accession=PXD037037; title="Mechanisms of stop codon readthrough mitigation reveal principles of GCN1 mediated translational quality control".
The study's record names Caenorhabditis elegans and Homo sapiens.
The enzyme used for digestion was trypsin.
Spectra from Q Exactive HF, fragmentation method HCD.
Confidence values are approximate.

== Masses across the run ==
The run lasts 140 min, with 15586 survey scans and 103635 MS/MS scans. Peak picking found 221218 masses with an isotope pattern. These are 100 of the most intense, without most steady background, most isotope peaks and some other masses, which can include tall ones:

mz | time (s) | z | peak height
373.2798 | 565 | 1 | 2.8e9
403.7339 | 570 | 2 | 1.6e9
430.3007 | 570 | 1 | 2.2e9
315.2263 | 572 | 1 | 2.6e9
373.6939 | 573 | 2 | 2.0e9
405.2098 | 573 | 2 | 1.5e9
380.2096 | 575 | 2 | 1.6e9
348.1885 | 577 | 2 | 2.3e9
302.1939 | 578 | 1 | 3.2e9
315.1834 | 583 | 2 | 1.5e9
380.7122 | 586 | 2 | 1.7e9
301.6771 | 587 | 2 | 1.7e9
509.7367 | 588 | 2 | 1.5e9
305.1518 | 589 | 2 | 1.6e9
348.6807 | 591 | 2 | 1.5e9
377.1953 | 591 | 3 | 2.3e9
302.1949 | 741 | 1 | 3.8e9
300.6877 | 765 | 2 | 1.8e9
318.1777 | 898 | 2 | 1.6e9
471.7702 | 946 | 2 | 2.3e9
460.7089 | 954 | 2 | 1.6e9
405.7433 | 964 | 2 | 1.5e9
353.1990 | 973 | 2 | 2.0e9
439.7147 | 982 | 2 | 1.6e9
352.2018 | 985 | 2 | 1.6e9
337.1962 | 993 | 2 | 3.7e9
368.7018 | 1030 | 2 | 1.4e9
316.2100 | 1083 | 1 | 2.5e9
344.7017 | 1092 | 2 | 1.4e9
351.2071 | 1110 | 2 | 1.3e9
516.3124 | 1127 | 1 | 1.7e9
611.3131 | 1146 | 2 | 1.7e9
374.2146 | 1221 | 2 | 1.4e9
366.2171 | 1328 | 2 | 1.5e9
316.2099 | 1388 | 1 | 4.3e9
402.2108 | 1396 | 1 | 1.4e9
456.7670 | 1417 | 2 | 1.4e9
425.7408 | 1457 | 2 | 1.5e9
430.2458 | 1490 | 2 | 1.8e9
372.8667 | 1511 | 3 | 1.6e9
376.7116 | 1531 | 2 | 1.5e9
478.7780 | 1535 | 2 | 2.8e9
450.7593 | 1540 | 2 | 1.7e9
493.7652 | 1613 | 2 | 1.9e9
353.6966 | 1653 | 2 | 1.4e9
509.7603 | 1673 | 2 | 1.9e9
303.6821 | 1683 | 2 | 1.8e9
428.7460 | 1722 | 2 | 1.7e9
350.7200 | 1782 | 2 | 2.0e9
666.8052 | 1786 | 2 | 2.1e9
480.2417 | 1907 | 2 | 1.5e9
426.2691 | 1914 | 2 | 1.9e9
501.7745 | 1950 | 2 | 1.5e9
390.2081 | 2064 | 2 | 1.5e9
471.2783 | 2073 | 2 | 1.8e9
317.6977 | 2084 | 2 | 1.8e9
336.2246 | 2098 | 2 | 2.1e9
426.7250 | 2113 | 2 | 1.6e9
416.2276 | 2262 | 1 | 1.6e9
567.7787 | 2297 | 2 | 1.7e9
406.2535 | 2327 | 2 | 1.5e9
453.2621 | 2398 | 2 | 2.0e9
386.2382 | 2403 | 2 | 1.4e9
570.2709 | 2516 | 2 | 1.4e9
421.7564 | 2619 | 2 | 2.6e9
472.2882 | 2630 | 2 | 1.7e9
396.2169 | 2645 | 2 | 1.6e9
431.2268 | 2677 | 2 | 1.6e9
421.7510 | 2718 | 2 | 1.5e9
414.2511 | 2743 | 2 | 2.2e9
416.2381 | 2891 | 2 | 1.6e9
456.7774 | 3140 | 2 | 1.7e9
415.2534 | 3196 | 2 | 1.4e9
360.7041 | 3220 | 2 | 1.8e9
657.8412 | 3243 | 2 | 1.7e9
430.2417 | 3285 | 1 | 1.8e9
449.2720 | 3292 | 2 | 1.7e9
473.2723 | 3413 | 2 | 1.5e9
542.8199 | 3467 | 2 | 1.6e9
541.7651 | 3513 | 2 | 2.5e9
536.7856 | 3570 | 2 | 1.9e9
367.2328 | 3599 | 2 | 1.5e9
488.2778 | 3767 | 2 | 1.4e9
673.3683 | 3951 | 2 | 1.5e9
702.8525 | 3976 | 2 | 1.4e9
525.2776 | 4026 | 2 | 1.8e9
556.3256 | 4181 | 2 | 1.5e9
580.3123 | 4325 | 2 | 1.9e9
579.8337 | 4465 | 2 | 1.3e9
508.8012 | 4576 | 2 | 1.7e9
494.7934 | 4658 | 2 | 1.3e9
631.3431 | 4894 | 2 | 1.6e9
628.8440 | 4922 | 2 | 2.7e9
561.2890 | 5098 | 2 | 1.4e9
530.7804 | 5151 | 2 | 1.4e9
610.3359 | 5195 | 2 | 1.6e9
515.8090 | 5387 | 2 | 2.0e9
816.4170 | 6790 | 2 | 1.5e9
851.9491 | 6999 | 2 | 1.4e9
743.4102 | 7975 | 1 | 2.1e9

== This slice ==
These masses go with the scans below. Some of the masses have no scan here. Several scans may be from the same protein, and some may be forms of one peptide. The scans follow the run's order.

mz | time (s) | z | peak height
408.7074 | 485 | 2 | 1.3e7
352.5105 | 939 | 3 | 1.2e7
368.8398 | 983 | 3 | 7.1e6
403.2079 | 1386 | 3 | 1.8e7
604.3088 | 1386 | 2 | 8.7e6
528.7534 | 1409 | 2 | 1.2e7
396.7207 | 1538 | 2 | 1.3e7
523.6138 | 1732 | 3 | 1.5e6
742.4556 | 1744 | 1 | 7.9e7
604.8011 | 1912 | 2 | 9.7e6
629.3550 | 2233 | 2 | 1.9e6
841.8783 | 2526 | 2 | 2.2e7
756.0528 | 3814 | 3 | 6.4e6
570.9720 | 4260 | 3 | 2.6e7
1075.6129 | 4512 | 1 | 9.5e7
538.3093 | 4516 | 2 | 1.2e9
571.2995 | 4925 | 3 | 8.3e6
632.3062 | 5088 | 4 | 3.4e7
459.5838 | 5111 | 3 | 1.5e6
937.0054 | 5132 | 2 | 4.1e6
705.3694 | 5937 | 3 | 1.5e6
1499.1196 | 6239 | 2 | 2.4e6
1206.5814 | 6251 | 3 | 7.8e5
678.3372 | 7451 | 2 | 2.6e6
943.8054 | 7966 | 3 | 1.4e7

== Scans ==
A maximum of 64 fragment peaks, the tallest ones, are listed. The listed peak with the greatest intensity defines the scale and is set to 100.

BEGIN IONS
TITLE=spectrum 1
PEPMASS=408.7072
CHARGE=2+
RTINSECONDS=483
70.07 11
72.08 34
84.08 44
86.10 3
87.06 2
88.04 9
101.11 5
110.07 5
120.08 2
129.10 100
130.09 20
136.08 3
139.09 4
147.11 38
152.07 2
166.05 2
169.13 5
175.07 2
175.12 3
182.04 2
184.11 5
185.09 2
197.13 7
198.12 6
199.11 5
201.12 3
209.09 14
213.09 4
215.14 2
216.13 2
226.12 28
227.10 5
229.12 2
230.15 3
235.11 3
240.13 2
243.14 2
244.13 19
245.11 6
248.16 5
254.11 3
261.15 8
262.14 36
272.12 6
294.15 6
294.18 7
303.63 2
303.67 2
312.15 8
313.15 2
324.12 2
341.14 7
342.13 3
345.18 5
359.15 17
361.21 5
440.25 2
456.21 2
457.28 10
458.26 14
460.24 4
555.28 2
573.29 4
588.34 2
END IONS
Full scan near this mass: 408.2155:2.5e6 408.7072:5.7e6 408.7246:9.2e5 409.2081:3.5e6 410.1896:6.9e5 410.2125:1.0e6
Proposed peptide: DKDPVN(+0.98)K
Estimated confidence: strong
Assigned peaks:
147.11  y1
262.14  y2
361.21  y3
458.26  y4
573.29  y5
244.13  b2
359.15  b3
456.21  b4
555.28  b5
129.10  y1-18
130.09  y1-17
245.11  y2-17
440.25  y4-18
226.12  b2-18
227.10  b2-17
341.14  b3-18
342.13  b3-17
88.04  a1
216.13  a2
169.13  internal PV-28
185.09  internal DP-28
197.13  internal PV
213.09  internal DP
312.15  internal DPV
70.07  immonium P
72.08  immonium V
84.08  immonium K-17
101.11  immonium K

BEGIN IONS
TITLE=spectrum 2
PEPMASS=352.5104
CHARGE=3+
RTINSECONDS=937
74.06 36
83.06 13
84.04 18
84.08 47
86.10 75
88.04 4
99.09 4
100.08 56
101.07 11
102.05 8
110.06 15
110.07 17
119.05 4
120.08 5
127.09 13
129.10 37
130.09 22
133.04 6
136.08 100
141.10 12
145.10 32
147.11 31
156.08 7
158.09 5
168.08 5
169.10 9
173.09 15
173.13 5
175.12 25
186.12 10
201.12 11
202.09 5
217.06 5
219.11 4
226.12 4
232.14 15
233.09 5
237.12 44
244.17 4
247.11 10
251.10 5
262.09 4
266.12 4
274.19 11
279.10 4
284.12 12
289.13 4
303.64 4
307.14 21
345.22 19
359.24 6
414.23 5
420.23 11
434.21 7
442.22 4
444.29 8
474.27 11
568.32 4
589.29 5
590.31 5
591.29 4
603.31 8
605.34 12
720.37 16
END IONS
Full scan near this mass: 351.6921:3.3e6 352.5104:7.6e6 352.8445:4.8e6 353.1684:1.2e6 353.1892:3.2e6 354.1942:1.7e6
Proposed peptide: ATYDK(+57.02)LC(+57.02)K
Estimated confidence: moderate
Assigned peaks:
147.11  y1
74.06  y1^2+
307.14  y2
420.23  y3
605.34  y4
720.37  y5
442.22  y6^2+
173.09  b2
129.10  y1-18
130.09  y1-17
289.13  y2-18
145.10  a2
414.23  internal DK(+57.02)L
84.08  immonium K-17
86.10  immonium L/I
88.04  immonium D
133.04  immonium C(cam)
136.08  immonium Y

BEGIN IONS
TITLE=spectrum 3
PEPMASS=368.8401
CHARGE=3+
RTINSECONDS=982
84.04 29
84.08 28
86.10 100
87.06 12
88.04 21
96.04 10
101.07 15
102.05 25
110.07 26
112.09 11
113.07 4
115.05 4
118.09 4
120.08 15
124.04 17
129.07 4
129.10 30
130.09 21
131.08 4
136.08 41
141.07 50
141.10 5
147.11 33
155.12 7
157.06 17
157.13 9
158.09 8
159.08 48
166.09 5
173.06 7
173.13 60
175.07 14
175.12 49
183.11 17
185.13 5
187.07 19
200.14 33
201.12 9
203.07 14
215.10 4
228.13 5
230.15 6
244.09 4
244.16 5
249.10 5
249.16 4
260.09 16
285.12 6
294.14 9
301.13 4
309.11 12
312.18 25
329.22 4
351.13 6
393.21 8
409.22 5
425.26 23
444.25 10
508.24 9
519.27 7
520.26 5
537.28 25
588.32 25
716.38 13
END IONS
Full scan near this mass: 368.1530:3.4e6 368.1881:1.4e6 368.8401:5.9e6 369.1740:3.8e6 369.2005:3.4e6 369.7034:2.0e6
Proposed peptide: GESDGAYIHR
Estimated confidence: very strong
Assigned peaks:
175.12  y1
312.18  y2
425.26  y3
588.32  y4
716.38  y6
187.07  b2
158.09  y1-17
159.08  a2
244.09  internal DGA
260.09  internal SDG
84.04  immonium E-18
86.10  immonium L/I
88.04  immonium D
102.05  immonium E
110.07  immonium H
112.09  immonium R-17
136.08  immonium Y

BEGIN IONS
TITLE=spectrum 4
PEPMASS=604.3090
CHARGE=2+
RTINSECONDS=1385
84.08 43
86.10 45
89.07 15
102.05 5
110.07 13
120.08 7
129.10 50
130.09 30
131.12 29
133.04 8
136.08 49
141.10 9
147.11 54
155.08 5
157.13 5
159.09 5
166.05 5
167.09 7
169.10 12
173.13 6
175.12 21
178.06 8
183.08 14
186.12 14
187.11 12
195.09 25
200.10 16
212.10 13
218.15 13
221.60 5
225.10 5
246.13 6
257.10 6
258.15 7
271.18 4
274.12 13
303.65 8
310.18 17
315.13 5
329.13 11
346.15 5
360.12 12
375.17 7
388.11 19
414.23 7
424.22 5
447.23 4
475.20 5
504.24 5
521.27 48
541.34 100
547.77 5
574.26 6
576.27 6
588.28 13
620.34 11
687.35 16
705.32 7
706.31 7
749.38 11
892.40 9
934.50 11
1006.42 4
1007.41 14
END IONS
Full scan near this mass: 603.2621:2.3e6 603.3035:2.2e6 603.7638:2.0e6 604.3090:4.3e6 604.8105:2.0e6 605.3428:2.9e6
Proposed peptide: LC(+57.02)K(+57.02)EVPNYK
Estimated confidence: strong
Assigned peaks:
147.11  y1
310.18  y2
424.22  y3
521.27  y4
620.34  y5
749.38  y6
934.50  y7
547.77  y8^2+
274.12  b2
588.28  b4
687.35  b5
129.10  y1-18
130.09  y1-17
504.24  y4-17
246.13  a2
375.17  internal PNY
414.23  internal K(+57.02)EV
475.20  internal C(+57.02)K(+57.02)E
574.26  internal C(+57.02)K(+57.02)EV
84.08  immonium K-17
86.10  immonium L/I
102.05  immonium E
133.04  immonium C(cam)
136.08  immonium Y

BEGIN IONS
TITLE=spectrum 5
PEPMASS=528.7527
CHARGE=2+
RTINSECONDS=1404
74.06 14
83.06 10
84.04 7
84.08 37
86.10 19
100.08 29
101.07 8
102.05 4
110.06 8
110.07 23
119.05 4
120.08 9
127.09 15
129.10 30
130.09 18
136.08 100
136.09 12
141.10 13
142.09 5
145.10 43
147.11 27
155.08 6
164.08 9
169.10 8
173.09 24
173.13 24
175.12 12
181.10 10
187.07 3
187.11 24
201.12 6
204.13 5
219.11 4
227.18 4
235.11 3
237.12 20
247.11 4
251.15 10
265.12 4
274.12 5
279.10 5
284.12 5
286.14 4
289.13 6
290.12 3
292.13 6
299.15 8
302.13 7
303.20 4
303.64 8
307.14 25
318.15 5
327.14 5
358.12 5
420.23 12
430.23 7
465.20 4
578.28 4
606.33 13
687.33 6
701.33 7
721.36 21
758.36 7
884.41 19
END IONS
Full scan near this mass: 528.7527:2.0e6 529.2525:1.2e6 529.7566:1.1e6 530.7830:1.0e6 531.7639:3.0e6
Proposed peptide: ATYDK(+58.01)LC(+57.02)K
Estimated confidence: moderate
Assigned peaks:
147.11  y1
307.14  y2
420.23  y3
606.33  y4
721.36  y5
884.41  y6
173.09  b2
129.10  y1-18
130.09  y1-17
289.13  y2-18
290.12  y2-17
155.08  b2-18
318.15  b3-18
145.10  a2
237.12  internal TY-28
247.11  internal TY-18
265.12  internal TY
274.12  internal LC(+57.02)
279.10  internal YD
302.13  internal DK(+58.01)
578.28  internal YDK(+58.01)L
74.06  immonium T
84.08  immonium K-17
86.10  immonium L/I
136.08  immonium Y

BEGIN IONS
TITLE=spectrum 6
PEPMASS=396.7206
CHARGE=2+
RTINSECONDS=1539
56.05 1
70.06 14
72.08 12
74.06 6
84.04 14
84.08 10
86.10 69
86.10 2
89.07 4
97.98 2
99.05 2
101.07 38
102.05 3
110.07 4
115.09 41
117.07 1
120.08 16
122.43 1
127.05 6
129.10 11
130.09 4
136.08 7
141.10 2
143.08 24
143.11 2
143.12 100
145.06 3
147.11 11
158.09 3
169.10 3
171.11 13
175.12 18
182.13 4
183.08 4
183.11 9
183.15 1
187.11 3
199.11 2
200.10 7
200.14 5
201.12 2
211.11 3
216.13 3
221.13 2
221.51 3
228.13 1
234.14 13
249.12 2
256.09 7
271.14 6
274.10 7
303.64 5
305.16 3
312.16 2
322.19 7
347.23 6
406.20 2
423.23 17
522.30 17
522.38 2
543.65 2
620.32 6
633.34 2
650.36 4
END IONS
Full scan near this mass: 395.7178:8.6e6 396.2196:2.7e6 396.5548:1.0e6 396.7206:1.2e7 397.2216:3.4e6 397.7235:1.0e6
Proposed peptide: AAQVTFR
Estimated confidence: very strong
Assigned peaks:
175.12  y1
322.19  y2
423.23  y3
522.30  y4
650.36  y5
143.08  b2
271.14  b3
158.09  y1-17
305.16  y2-17
633.34  y5-17
115.09  a2
72.08  immonium V
74.06  immonium T
84.04  immonium Q-17
101.07  immonium Q
120.08  immonium F

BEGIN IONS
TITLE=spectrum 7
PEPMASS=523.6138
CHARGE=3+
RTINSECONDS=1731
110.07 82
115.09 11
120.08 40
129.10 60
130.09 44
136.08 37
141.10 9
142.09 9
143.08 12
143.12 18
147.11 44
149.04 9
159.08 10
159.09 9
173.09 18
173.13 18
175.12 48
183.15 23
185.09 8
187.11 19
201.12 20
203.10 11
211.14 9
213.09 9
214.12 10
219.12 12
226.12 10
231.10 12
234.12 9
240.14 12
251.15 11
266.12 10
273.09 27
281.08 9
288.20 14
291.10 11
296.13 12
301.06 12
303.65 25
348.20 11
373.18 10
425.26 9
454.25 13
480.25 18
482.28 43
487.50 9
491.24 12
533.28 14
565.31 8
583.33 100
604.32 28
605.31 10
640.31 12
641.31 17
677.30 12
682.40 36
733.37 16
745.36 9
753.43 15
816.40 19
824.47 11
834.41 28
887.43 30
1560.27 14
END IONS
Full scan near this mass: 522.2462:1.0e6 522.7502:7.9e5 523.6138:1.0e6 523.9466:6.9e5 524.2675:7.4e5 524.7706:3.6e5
Proposed peptide: PIHQGPDAAVTGHIR
Estimated confidence: very strong
Assigned peaks:
175.12  y1
288.20  y2
425.26  y3
482.28  y4
583.33  y5
682.40  y6
753.43  y7
824.47  y8
211.14  b2
348.20  b3
533.28  b5
745.36  b7
373.18  b7^2+
816.40  b8
887.43  b9
641.31  b13^2+
565.31  y5-18
183.15  a2
296.13  internal TGH
110.07  immonium H

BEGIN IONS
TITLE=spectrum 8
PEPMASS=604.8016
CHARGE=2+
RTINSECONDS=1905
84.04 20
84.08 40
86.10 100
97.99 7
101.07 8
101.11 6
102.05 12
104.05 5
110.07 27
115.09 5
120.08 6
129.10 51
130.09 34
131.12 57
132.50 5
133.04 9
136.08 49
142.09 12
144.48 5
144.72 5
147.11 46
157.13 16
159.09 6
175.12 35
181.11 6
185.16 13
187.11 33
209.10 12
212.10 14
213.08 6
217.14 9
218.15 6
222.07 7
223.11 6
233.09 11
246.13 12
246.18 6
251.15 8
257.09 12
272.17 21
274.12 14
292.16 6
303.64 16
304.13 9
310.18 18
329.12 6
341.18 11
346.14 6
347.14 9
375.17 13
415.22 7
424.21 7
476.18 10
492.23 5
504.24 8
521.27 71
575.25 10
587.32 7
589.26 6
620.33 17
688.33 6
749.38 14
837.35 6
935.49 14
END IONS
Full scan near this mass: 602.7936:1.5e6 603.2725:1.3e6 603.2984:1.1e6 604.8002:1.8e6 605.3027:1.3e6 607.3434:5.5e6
Against scan 4, the neutral mass is about 0.99 Da heavier. The peaks in common include scan 4's b2, y1, y2, y3, y4, y5 and y6. Moved by the same mass: scan 4's b4 to 589.26, b5 to 688.33, y7 to 935.49.
Proposed peptide: LC(+57.02)K(+58.01)EVPNYK
Estimated confidence: moderate
Assigned peaks:
147.11  y1
310.18  y2
424.21  y3
521.27  y4
620.33  y5
749.38  y6
935.49  y7
274.12  b2
589.26  b4
688.33  b5
129.10  y1-18
130.09  y1-17
504.24  y4-17
246.13  a2
375.17  internal PNY
415.22  internal K(+58.01)EV
476.18  internal C(+57.02)K(+58.01)E
575.25  internal C(+57.02)K(+58.01)EV
84.04  immonium E-18
84.08  immonium K-17
86.10  immonium L/I
101.11  immonium K
102.05  immonium E
133.04  immonium C(cam)
136.08  immonium Y

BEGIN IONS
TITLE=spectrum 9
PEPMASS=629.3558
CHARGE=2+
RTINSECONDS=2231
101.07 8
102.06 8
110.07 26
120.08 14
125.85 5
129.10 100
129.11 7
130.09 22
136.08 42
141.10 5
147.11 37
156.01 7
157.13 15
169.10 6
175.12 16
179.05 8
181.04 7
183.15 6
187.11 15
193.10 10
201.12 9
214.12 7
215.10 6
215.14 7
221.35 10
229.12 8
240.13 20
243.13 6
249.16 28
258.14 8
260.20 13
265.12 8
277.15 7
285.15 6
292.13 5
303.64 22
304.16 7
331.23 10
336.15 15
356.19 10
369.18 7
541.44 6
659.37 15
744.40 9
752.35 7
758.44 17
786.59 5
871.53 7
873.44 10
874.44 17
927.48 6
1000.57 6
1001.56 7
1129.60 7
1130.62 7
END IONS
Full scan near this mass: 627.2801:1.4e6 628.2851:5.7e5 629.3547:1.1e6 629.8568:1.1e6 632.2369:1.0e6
Proposed peptide: KEELVAEQALK
Estimated confidence: moderate
Also possible: KEELVAEQAIK [very weak]
Assigned peaks, taking the likeliest candidate:
147.11  y1
260.20  y2
331.23  y3
659.37  y6
758.44  y7
871.53  y8
1000.57  y9
1129.60  y10
258.14  b2
927.48  b8
129.10  y1-18
130.09  y1-17
240.13  b2-18
369.18  b3-18
101.07  immonium Q
102.06  immonium E

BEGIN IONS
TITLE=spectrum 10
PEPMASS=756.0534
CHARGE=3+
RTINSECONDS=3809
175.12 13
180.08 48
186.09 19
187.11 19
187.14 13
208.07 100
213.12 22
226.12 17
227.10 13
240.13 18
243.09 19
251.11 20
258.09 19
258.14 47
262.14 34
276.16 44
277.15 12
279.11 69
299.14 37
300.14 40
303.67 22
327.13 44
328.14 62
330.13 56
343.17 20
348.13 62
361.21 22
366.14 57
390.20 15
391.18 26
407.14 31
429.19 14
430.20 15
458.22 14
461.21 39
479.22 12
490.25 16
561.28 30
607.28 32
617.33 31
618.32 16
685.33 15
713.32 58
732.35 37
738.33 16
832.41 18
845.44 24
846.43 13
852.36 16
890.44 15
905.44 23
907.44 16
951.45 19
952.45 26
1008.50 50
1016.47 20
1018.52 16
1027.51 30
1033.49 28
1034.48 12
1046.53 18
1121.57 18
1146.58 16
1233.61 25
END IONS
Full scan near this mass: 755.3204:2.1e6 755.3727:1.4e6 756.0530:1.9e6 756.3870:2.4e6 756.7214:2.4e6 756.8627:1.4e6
Proposed peptide: unidentified

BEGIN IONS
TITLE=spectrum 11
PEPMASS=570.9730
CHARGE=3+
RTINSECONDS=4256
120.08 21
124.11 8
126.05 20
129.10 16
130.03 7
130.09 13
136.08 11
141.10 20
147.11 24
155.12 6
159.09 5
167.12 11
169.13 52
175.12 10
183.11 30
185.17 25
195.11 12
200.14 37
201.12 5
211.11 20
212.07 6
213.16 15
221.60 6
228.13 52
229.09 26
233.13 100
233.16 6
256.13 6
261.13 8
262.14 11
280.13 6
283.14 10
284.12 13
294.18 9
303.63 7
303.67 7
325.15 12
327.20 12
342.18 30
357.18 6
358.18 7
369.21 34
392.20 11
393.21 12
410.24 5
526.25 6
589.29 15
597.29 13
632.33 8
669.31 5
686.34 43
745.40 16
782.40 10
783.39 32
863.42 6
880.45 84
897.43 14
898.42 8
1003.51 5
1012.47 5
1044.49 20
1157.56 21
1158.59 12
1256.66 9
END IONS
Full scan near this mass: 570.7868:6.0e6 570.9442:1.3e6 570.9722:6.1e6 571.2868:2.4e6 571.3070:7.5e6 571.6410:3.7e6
Proposed peptide: LNNLVLFDK(+57.02)ATYDK
Estimated confidence: moderate
Assigned peaks:
147.11  y1
262.14  y2
526.25  y4
597.29  y5
782.40  y6
897.43  y7
1256.66  y10
228.13  b2
342.18  b3
129.10  y1-18
130.09  y1-17
211.11  b2-17
325.15  b3-17
200.14  a2
327.20  internal NLV
120.08  immonium F
136.08  immonium Y

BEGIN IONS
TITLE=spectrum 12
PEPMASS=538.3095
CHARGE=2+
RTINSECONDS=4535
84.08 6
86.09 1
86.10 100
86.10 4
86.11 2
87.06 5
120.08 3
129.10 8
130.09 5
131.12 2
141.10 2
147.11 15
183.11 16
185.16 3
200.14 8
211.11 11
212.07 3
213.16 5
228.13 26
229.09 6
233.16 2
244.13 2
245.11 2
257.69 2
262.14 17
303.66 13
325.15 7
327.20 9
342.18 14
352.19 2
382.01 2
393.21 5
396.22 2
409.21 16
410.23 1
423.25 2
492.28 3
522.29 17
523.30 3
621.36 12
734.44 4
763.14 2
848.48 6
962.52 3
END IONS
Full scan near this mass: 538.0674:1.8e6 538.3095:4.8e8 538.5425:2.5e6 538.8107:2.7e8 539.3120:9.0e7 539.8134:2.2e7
Proposed peptide: LNNLVLFDK
Estimated confidence: very strong
Assigned peaks:
147.11  y1
262.14  y2
409.21  y3
522.29  y4
621.36  y5
734.44  y6
848.48  y7
962.52  y8
228.13  b2
342.18  b3
129.10  y1-18
130.09  y1-17
244.13  y2-18
245.11  y2-17
211.11  b2-17
325.15  b3-17
200.14  a2
185.16  internal LV-28
213.16  internal LV
229.09  internal NN
327.20  internal NLV
84.08  immonium K-17
86.10  immonium L/I
87.06  immonium N
120.08  immonium F

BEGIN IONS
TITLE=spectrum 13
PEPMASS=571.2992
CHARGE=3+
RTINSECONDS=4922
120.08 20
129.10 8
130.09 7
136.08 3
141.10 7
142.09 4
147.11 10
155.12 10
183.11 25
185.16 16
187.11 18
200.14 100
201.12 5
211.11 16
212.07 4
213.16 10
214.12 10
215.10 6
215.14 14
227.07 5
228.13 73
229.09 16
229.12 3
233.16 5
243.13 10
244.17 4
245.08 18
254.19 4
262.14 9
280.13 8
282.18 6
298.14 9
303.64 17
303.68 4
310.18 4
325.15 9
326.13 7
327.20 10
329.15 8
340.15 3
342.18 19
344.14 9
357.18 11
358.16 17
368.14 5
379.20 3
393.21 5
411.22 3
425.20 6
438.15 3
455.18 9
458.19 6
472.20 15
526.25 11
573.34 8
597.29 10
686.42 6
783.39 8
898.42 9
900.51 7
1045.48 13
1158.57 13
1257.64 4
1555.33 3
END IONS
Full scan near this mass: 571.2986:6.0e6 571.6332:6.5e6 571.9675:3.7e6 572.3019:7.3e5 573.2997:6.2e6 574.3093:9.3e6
Compared with scan 12, the neutral mass is about 636.27 Da heavier. Shared peaks include scan 12's b2, b3, y1 and y2. Shifted by that mass: that scan's y3 to 1045.48 (y8 here), y4 to 1158.57 (y9 here), y5 to 1257.64 (y10 here).
Proposed peptide: LNNLVLFDK(+58.01)ATYDK
Estimated confidence: moderate
Assigned peaks:
147.11  y1
262.14  y2
425.20  y3
526.25  y4
597.29  y5
783.39  y6
898.42  y7
1045.48  y8
1158.57  y9
1257.64  y10
228.13  b2
342.18  b3
129.10  y1-18
130.09  y1-17
211.11  b2-17
325.15  b3-17
200.14  a2
185.16  internal LV-28
213.16  internal LV
229.09  internal NN
327.20  internal NLV
120.08  immonium F
136.08  immonium Y

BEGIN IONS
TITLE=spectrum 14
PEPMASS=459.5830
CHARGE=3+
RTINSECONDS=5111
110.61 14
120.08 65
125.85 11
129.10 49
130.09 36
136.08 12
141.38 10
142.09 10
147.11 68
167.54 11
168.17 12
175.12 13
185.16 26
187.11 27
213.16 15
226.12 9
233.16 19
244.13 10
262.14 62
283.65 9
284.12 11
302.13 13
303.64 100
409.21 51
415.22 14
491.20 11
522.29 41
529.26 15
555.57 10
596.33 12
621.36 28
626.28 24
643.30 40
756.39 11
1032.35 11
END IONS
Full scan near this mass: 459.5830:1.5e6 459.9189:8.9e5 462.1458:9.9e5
Against scan 12, the neutral mass is about 301.12 Da heavier. The peaks in common include scan 12's y1, y2, y3, y4 and y5. Moved by the same mass: that scan's b2 to 529.26 (b4 here), b3 to 643.30 (b5 here).
Proposed peptide: DK(+58.01)LNNLVLFDK
Estimated confidence: moderate
Assigned peaks:
147.11  y1
262.14  y2
409.21  y3
522.29  y4
621.36  y5
302.13  b2
415.22  b3
529.26  b4
643.30  b5
756.39  b6
129.10  y1-18
130.09  y1-17
244.13  y2-18
284.12  b2-18
626.28  b5-17
185.16  internal LV-28
213.16  internal LV
120.08  immonium F

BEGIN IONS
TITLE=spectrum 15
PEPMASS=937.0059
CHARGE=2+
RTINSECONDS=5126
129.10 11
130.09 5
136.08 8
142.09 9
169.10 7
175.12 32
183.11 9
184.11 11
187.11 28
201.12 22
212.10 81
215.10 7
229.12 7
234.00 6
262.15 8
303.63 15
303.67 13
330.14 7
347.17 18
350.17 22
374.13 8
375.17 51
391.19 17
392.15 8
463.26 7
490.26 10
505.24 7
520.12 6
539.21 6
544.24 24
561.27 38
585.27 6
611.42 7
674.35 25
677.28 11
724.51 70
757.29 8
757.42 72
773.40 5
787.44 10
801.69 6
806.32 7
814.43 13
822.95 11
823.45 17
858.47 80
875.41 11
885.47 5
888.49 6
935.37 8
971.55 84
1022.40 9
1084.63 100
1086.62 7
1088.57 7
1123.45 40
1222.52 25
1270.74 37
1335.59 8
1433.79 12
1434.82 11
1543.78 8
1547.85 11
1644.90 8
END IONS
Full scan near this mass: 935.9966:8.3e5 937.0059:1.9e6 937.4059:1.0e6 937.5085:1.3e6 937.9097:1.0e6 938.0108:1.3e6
Proposed peptide: EVPNYK(+58.01)LITPAVVSER
Estimated confidence: moderate
Assigned peaks:
175.12  y1
391.19  y3
490.26  y4
757.42  y7
858.47  y8
971.55  y9
1084.63  y10
1270.74  y11
1433.79  y12
1547.85  y13
1644.90  y14
822.95  y14^2+
229.12  b2
814.43  y14-17^2+
585.27  b5-18
201.12  a2
169.10  internal PA
184.11  internal PN-28
187.11  internal VS
212.10  internal PN
350.17  internal YK(+58.01)
375.17  internal PNY
463.26  internal YK(+58.01)L
561.27  internal PNYK(+58.01)
674.35  internal PNYK(+58.01)L
787.44  internal PNYK(+58.01)LI
136.08  immonium Y
823.45  y14^2+ M+1

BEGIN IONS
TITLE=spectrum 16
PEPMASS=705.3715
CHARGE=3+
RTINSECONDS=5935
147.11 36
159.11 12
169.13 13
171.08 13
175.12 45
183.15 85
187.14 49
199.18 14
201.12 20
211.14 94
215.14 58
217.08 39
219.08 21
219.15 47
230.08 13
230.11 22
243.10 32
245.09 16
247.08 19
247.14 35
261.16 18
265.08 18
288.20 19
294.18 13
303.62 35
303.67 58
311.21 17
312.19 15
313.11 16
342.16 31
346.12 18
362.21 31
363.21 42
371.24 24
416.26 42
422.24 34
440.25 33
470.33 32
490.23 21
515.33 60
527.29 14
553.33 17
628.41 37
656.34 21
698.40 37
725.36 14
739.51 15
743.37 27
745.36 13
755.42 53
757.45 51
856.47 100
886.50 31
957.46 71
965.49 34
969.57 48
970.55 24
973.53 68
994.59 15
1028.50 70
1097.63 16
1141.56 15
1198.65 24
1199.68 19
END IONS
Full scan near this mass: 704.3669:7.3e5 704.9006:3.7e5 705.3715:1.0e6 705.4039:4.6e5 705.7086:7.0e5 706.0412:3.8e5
Proposed peptide: RQLEESVDALSEELVQLR
Estimated confidence: very strong
Assigned peaks:
175.12  y1
288.20  y2
416.26  y3
515.33  y4
628.41  y5
757.45  y6
886.50  y7
973.53  y8
527.29  b4
656.34  b5
743.37  b6
957.46  b8
1028.50  b9
725.36  b6-18
346.12  internal EES

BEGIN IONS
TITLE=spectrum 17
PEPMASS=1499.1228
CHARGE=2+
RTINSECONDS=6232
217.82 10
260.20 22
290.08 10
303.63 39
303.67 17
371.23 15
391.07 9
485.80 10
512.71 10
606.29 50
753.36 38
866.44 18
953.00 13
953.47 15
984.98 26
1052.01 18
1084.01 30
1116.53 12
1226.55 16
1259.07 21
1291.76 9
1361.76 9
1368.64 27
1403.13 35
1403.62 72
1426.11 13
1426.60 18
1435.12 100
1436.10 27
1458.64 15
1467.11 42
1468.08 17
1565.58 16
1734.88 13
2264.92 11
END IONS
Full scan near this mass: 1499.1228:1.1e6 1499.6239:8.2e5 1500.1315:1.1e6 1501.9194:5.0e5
Proposed peptide: no peptide assigned

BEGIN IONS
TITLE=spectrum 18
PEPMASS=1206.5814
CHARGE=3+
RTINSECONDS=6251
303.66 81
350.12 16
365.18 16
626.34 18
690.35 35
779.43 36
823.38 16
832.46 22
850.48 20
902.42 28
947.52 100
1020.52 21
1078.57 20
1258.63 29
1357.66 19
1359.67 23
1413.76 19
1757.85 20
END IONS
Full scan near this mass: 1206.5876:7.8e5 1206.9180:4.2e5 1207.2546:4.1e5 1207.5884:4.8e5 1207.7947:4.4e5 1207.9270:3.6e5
Proposed peptide: M(+15.99)FILDRVEGDTC(+57.02)SLNEFTITGSTYAPIGEVHK isolated at M+1
Estimated confidence: weak
Assigned peaks:
779.43  y7
850.48  y8
1258.63  y12
1359.67  y13
1020.52  b8
832.46  y8-18

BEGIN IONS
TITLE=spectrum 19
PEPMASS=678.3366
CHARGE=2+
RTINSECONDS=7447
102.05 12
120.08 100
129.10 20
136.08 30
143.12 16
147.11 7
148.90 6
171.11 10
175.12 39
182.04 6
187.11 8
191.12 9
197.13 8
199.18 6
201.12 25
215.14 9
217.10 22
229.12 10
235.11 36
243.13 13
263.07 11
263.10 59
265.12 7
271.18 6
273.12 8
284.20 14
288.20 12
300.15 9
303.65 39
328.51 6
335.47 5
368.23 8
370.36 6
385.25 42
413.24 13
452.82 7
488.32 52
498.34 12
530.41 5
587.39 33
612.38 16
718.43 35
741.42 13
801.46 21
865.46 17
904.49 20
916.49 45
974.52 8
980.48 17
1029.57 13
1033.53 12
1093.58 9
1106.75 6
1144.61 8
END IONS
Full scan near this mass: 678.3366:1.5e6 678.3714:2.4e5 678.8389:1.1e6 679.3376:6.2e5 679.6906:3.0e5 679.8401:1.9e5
Proposed peptide: FDIDM(+15.99)MVSLLR
Estimated confidence: very strong
Assigned peaks:
175.12  y1
288.20  y2
488.32  y4
587.39  y5
718.43  y6
865.46  y7
980.48  y8
1093.58  y9
263.10  b2
271.18  y2-17
801.46  y7-64
916.49  y8-64
1029.57  y9-64
235.11  a2
187.11  internal VS
201.12  internal SL
229.12  internal DI
263.07  internal DM(+15.99)
120.08  immonium F

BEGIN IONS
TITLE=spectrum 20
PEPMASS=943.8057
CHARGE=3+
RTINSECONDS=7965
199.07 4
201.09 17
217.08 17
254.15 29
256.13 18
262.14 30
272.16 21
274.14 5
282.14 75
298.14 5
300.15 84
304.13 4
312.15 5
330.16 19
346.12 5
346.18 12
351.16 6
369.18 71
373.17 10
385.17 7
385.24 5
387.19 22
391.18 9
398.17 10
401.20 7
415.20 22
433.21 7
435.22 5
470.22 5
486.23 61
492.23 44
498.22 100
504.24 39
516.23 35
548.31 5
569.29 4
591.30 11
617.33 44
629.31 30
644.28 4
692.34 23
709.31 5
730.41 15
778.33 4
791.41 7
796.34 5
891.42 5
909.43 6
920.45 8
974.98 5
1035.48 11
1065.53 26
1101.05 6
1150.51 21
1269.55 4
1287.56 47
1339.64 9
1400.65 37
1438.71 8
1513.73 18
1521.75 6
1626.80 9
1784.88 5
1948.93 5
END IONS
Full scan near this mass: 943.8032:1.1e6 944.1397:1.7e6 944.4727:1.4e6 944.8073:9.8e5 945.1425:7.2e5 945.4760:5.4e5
Proposed peptide: none found

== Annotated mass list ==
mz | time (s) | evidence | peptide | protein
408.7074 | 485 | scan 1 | DKDPVN(+0.98)K | RPS25
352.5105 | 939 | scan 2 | ATYDK(+57.02)LC(+57.02)K (uncertain) | RPS25, if the peptide is right
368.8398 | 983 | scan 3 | GESDGAYIHR | CCDC137
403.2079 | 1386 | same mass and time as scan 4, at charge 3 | LC(+57.02)K(+57.02)EVPNYK | RPS25
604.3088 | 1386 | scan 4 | LC(+57.02)K(+57.02)EVPNYK | RPS25
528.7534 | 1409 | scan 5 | ATYDK(+58.01)LC(+57.02)K (uncertain) | RPS25, if the peptide is right
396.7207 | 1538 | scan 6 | AAQVTFR | CCDC137
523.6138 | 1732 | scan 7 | PIHQGPDAAVTGHIR | COPB1
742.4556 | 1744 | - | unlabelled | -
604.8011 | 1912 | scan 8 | LC(+57.02)K(+58.01)EVPNYK (uncertain) | RPS25, if the peptide is right
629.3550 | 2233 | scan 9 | KEELVAEQALK (I or L uncertain) | BZW2 (or a close relative)
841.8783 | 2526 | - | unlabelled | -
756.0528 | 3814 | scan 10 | unlabelled | -
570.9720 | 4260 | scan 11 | LNNLVLFDK(+57.02)ATYDK (uncertain) | RPS25, if the peptide is right
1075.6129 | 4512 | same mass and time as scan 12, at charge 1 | LNNLVLFDK | RPS25
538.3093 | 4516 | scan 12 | LNNLVLFDK | RPS25
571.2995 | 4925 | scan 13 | LNNLVLFDK(+58.01)ATYDK (uncertain) | RPS25, if the peptide is right
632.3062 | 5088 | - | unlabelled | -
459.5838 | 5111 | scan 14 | DK(+58.01)LNNLVLFDK (uncertain) | RPS25, if the peptide is right
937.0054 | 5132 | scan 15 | EVPNYK(+58.01)LITPAVVSER (uncertain) | RPS25, if the peptide is right
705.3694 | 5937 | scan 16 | RQLEESVDALSEELVQLR | KIF5B
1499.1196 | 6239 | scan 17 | unlabelled | -
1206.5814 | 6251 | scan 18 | M(+15.99)FILDRVEGDTC(+57.02)SLNEFTITGSTYAPIGEVHK isolated at M+1 (uncertain) | ATP2A2, if the peptide is right
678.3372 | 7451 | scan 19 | FDIDM(+15.99)MVSLLR | MALSU1
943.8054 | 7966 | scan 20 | unlabelled | -

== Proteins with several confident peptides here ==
- Scans 1, 4 and 12: 3 peptides of Small ribosomal subunit protein eS25 (RPS25, P62851, Homo sapiens). These scans cover residues 19-25, 44-52 and 58-66 of its 125 residues. Scans 2, 5, 8, 11, 13, 14 and 15 may belong here too.
- Scans 3 and 6: 2 peptides of Coiled-coil domain-containing protein 137 (CCDC137, Q6PK04, Homo sapiens). These scans cover residues 89-95 and 119-128 of its 289 residues.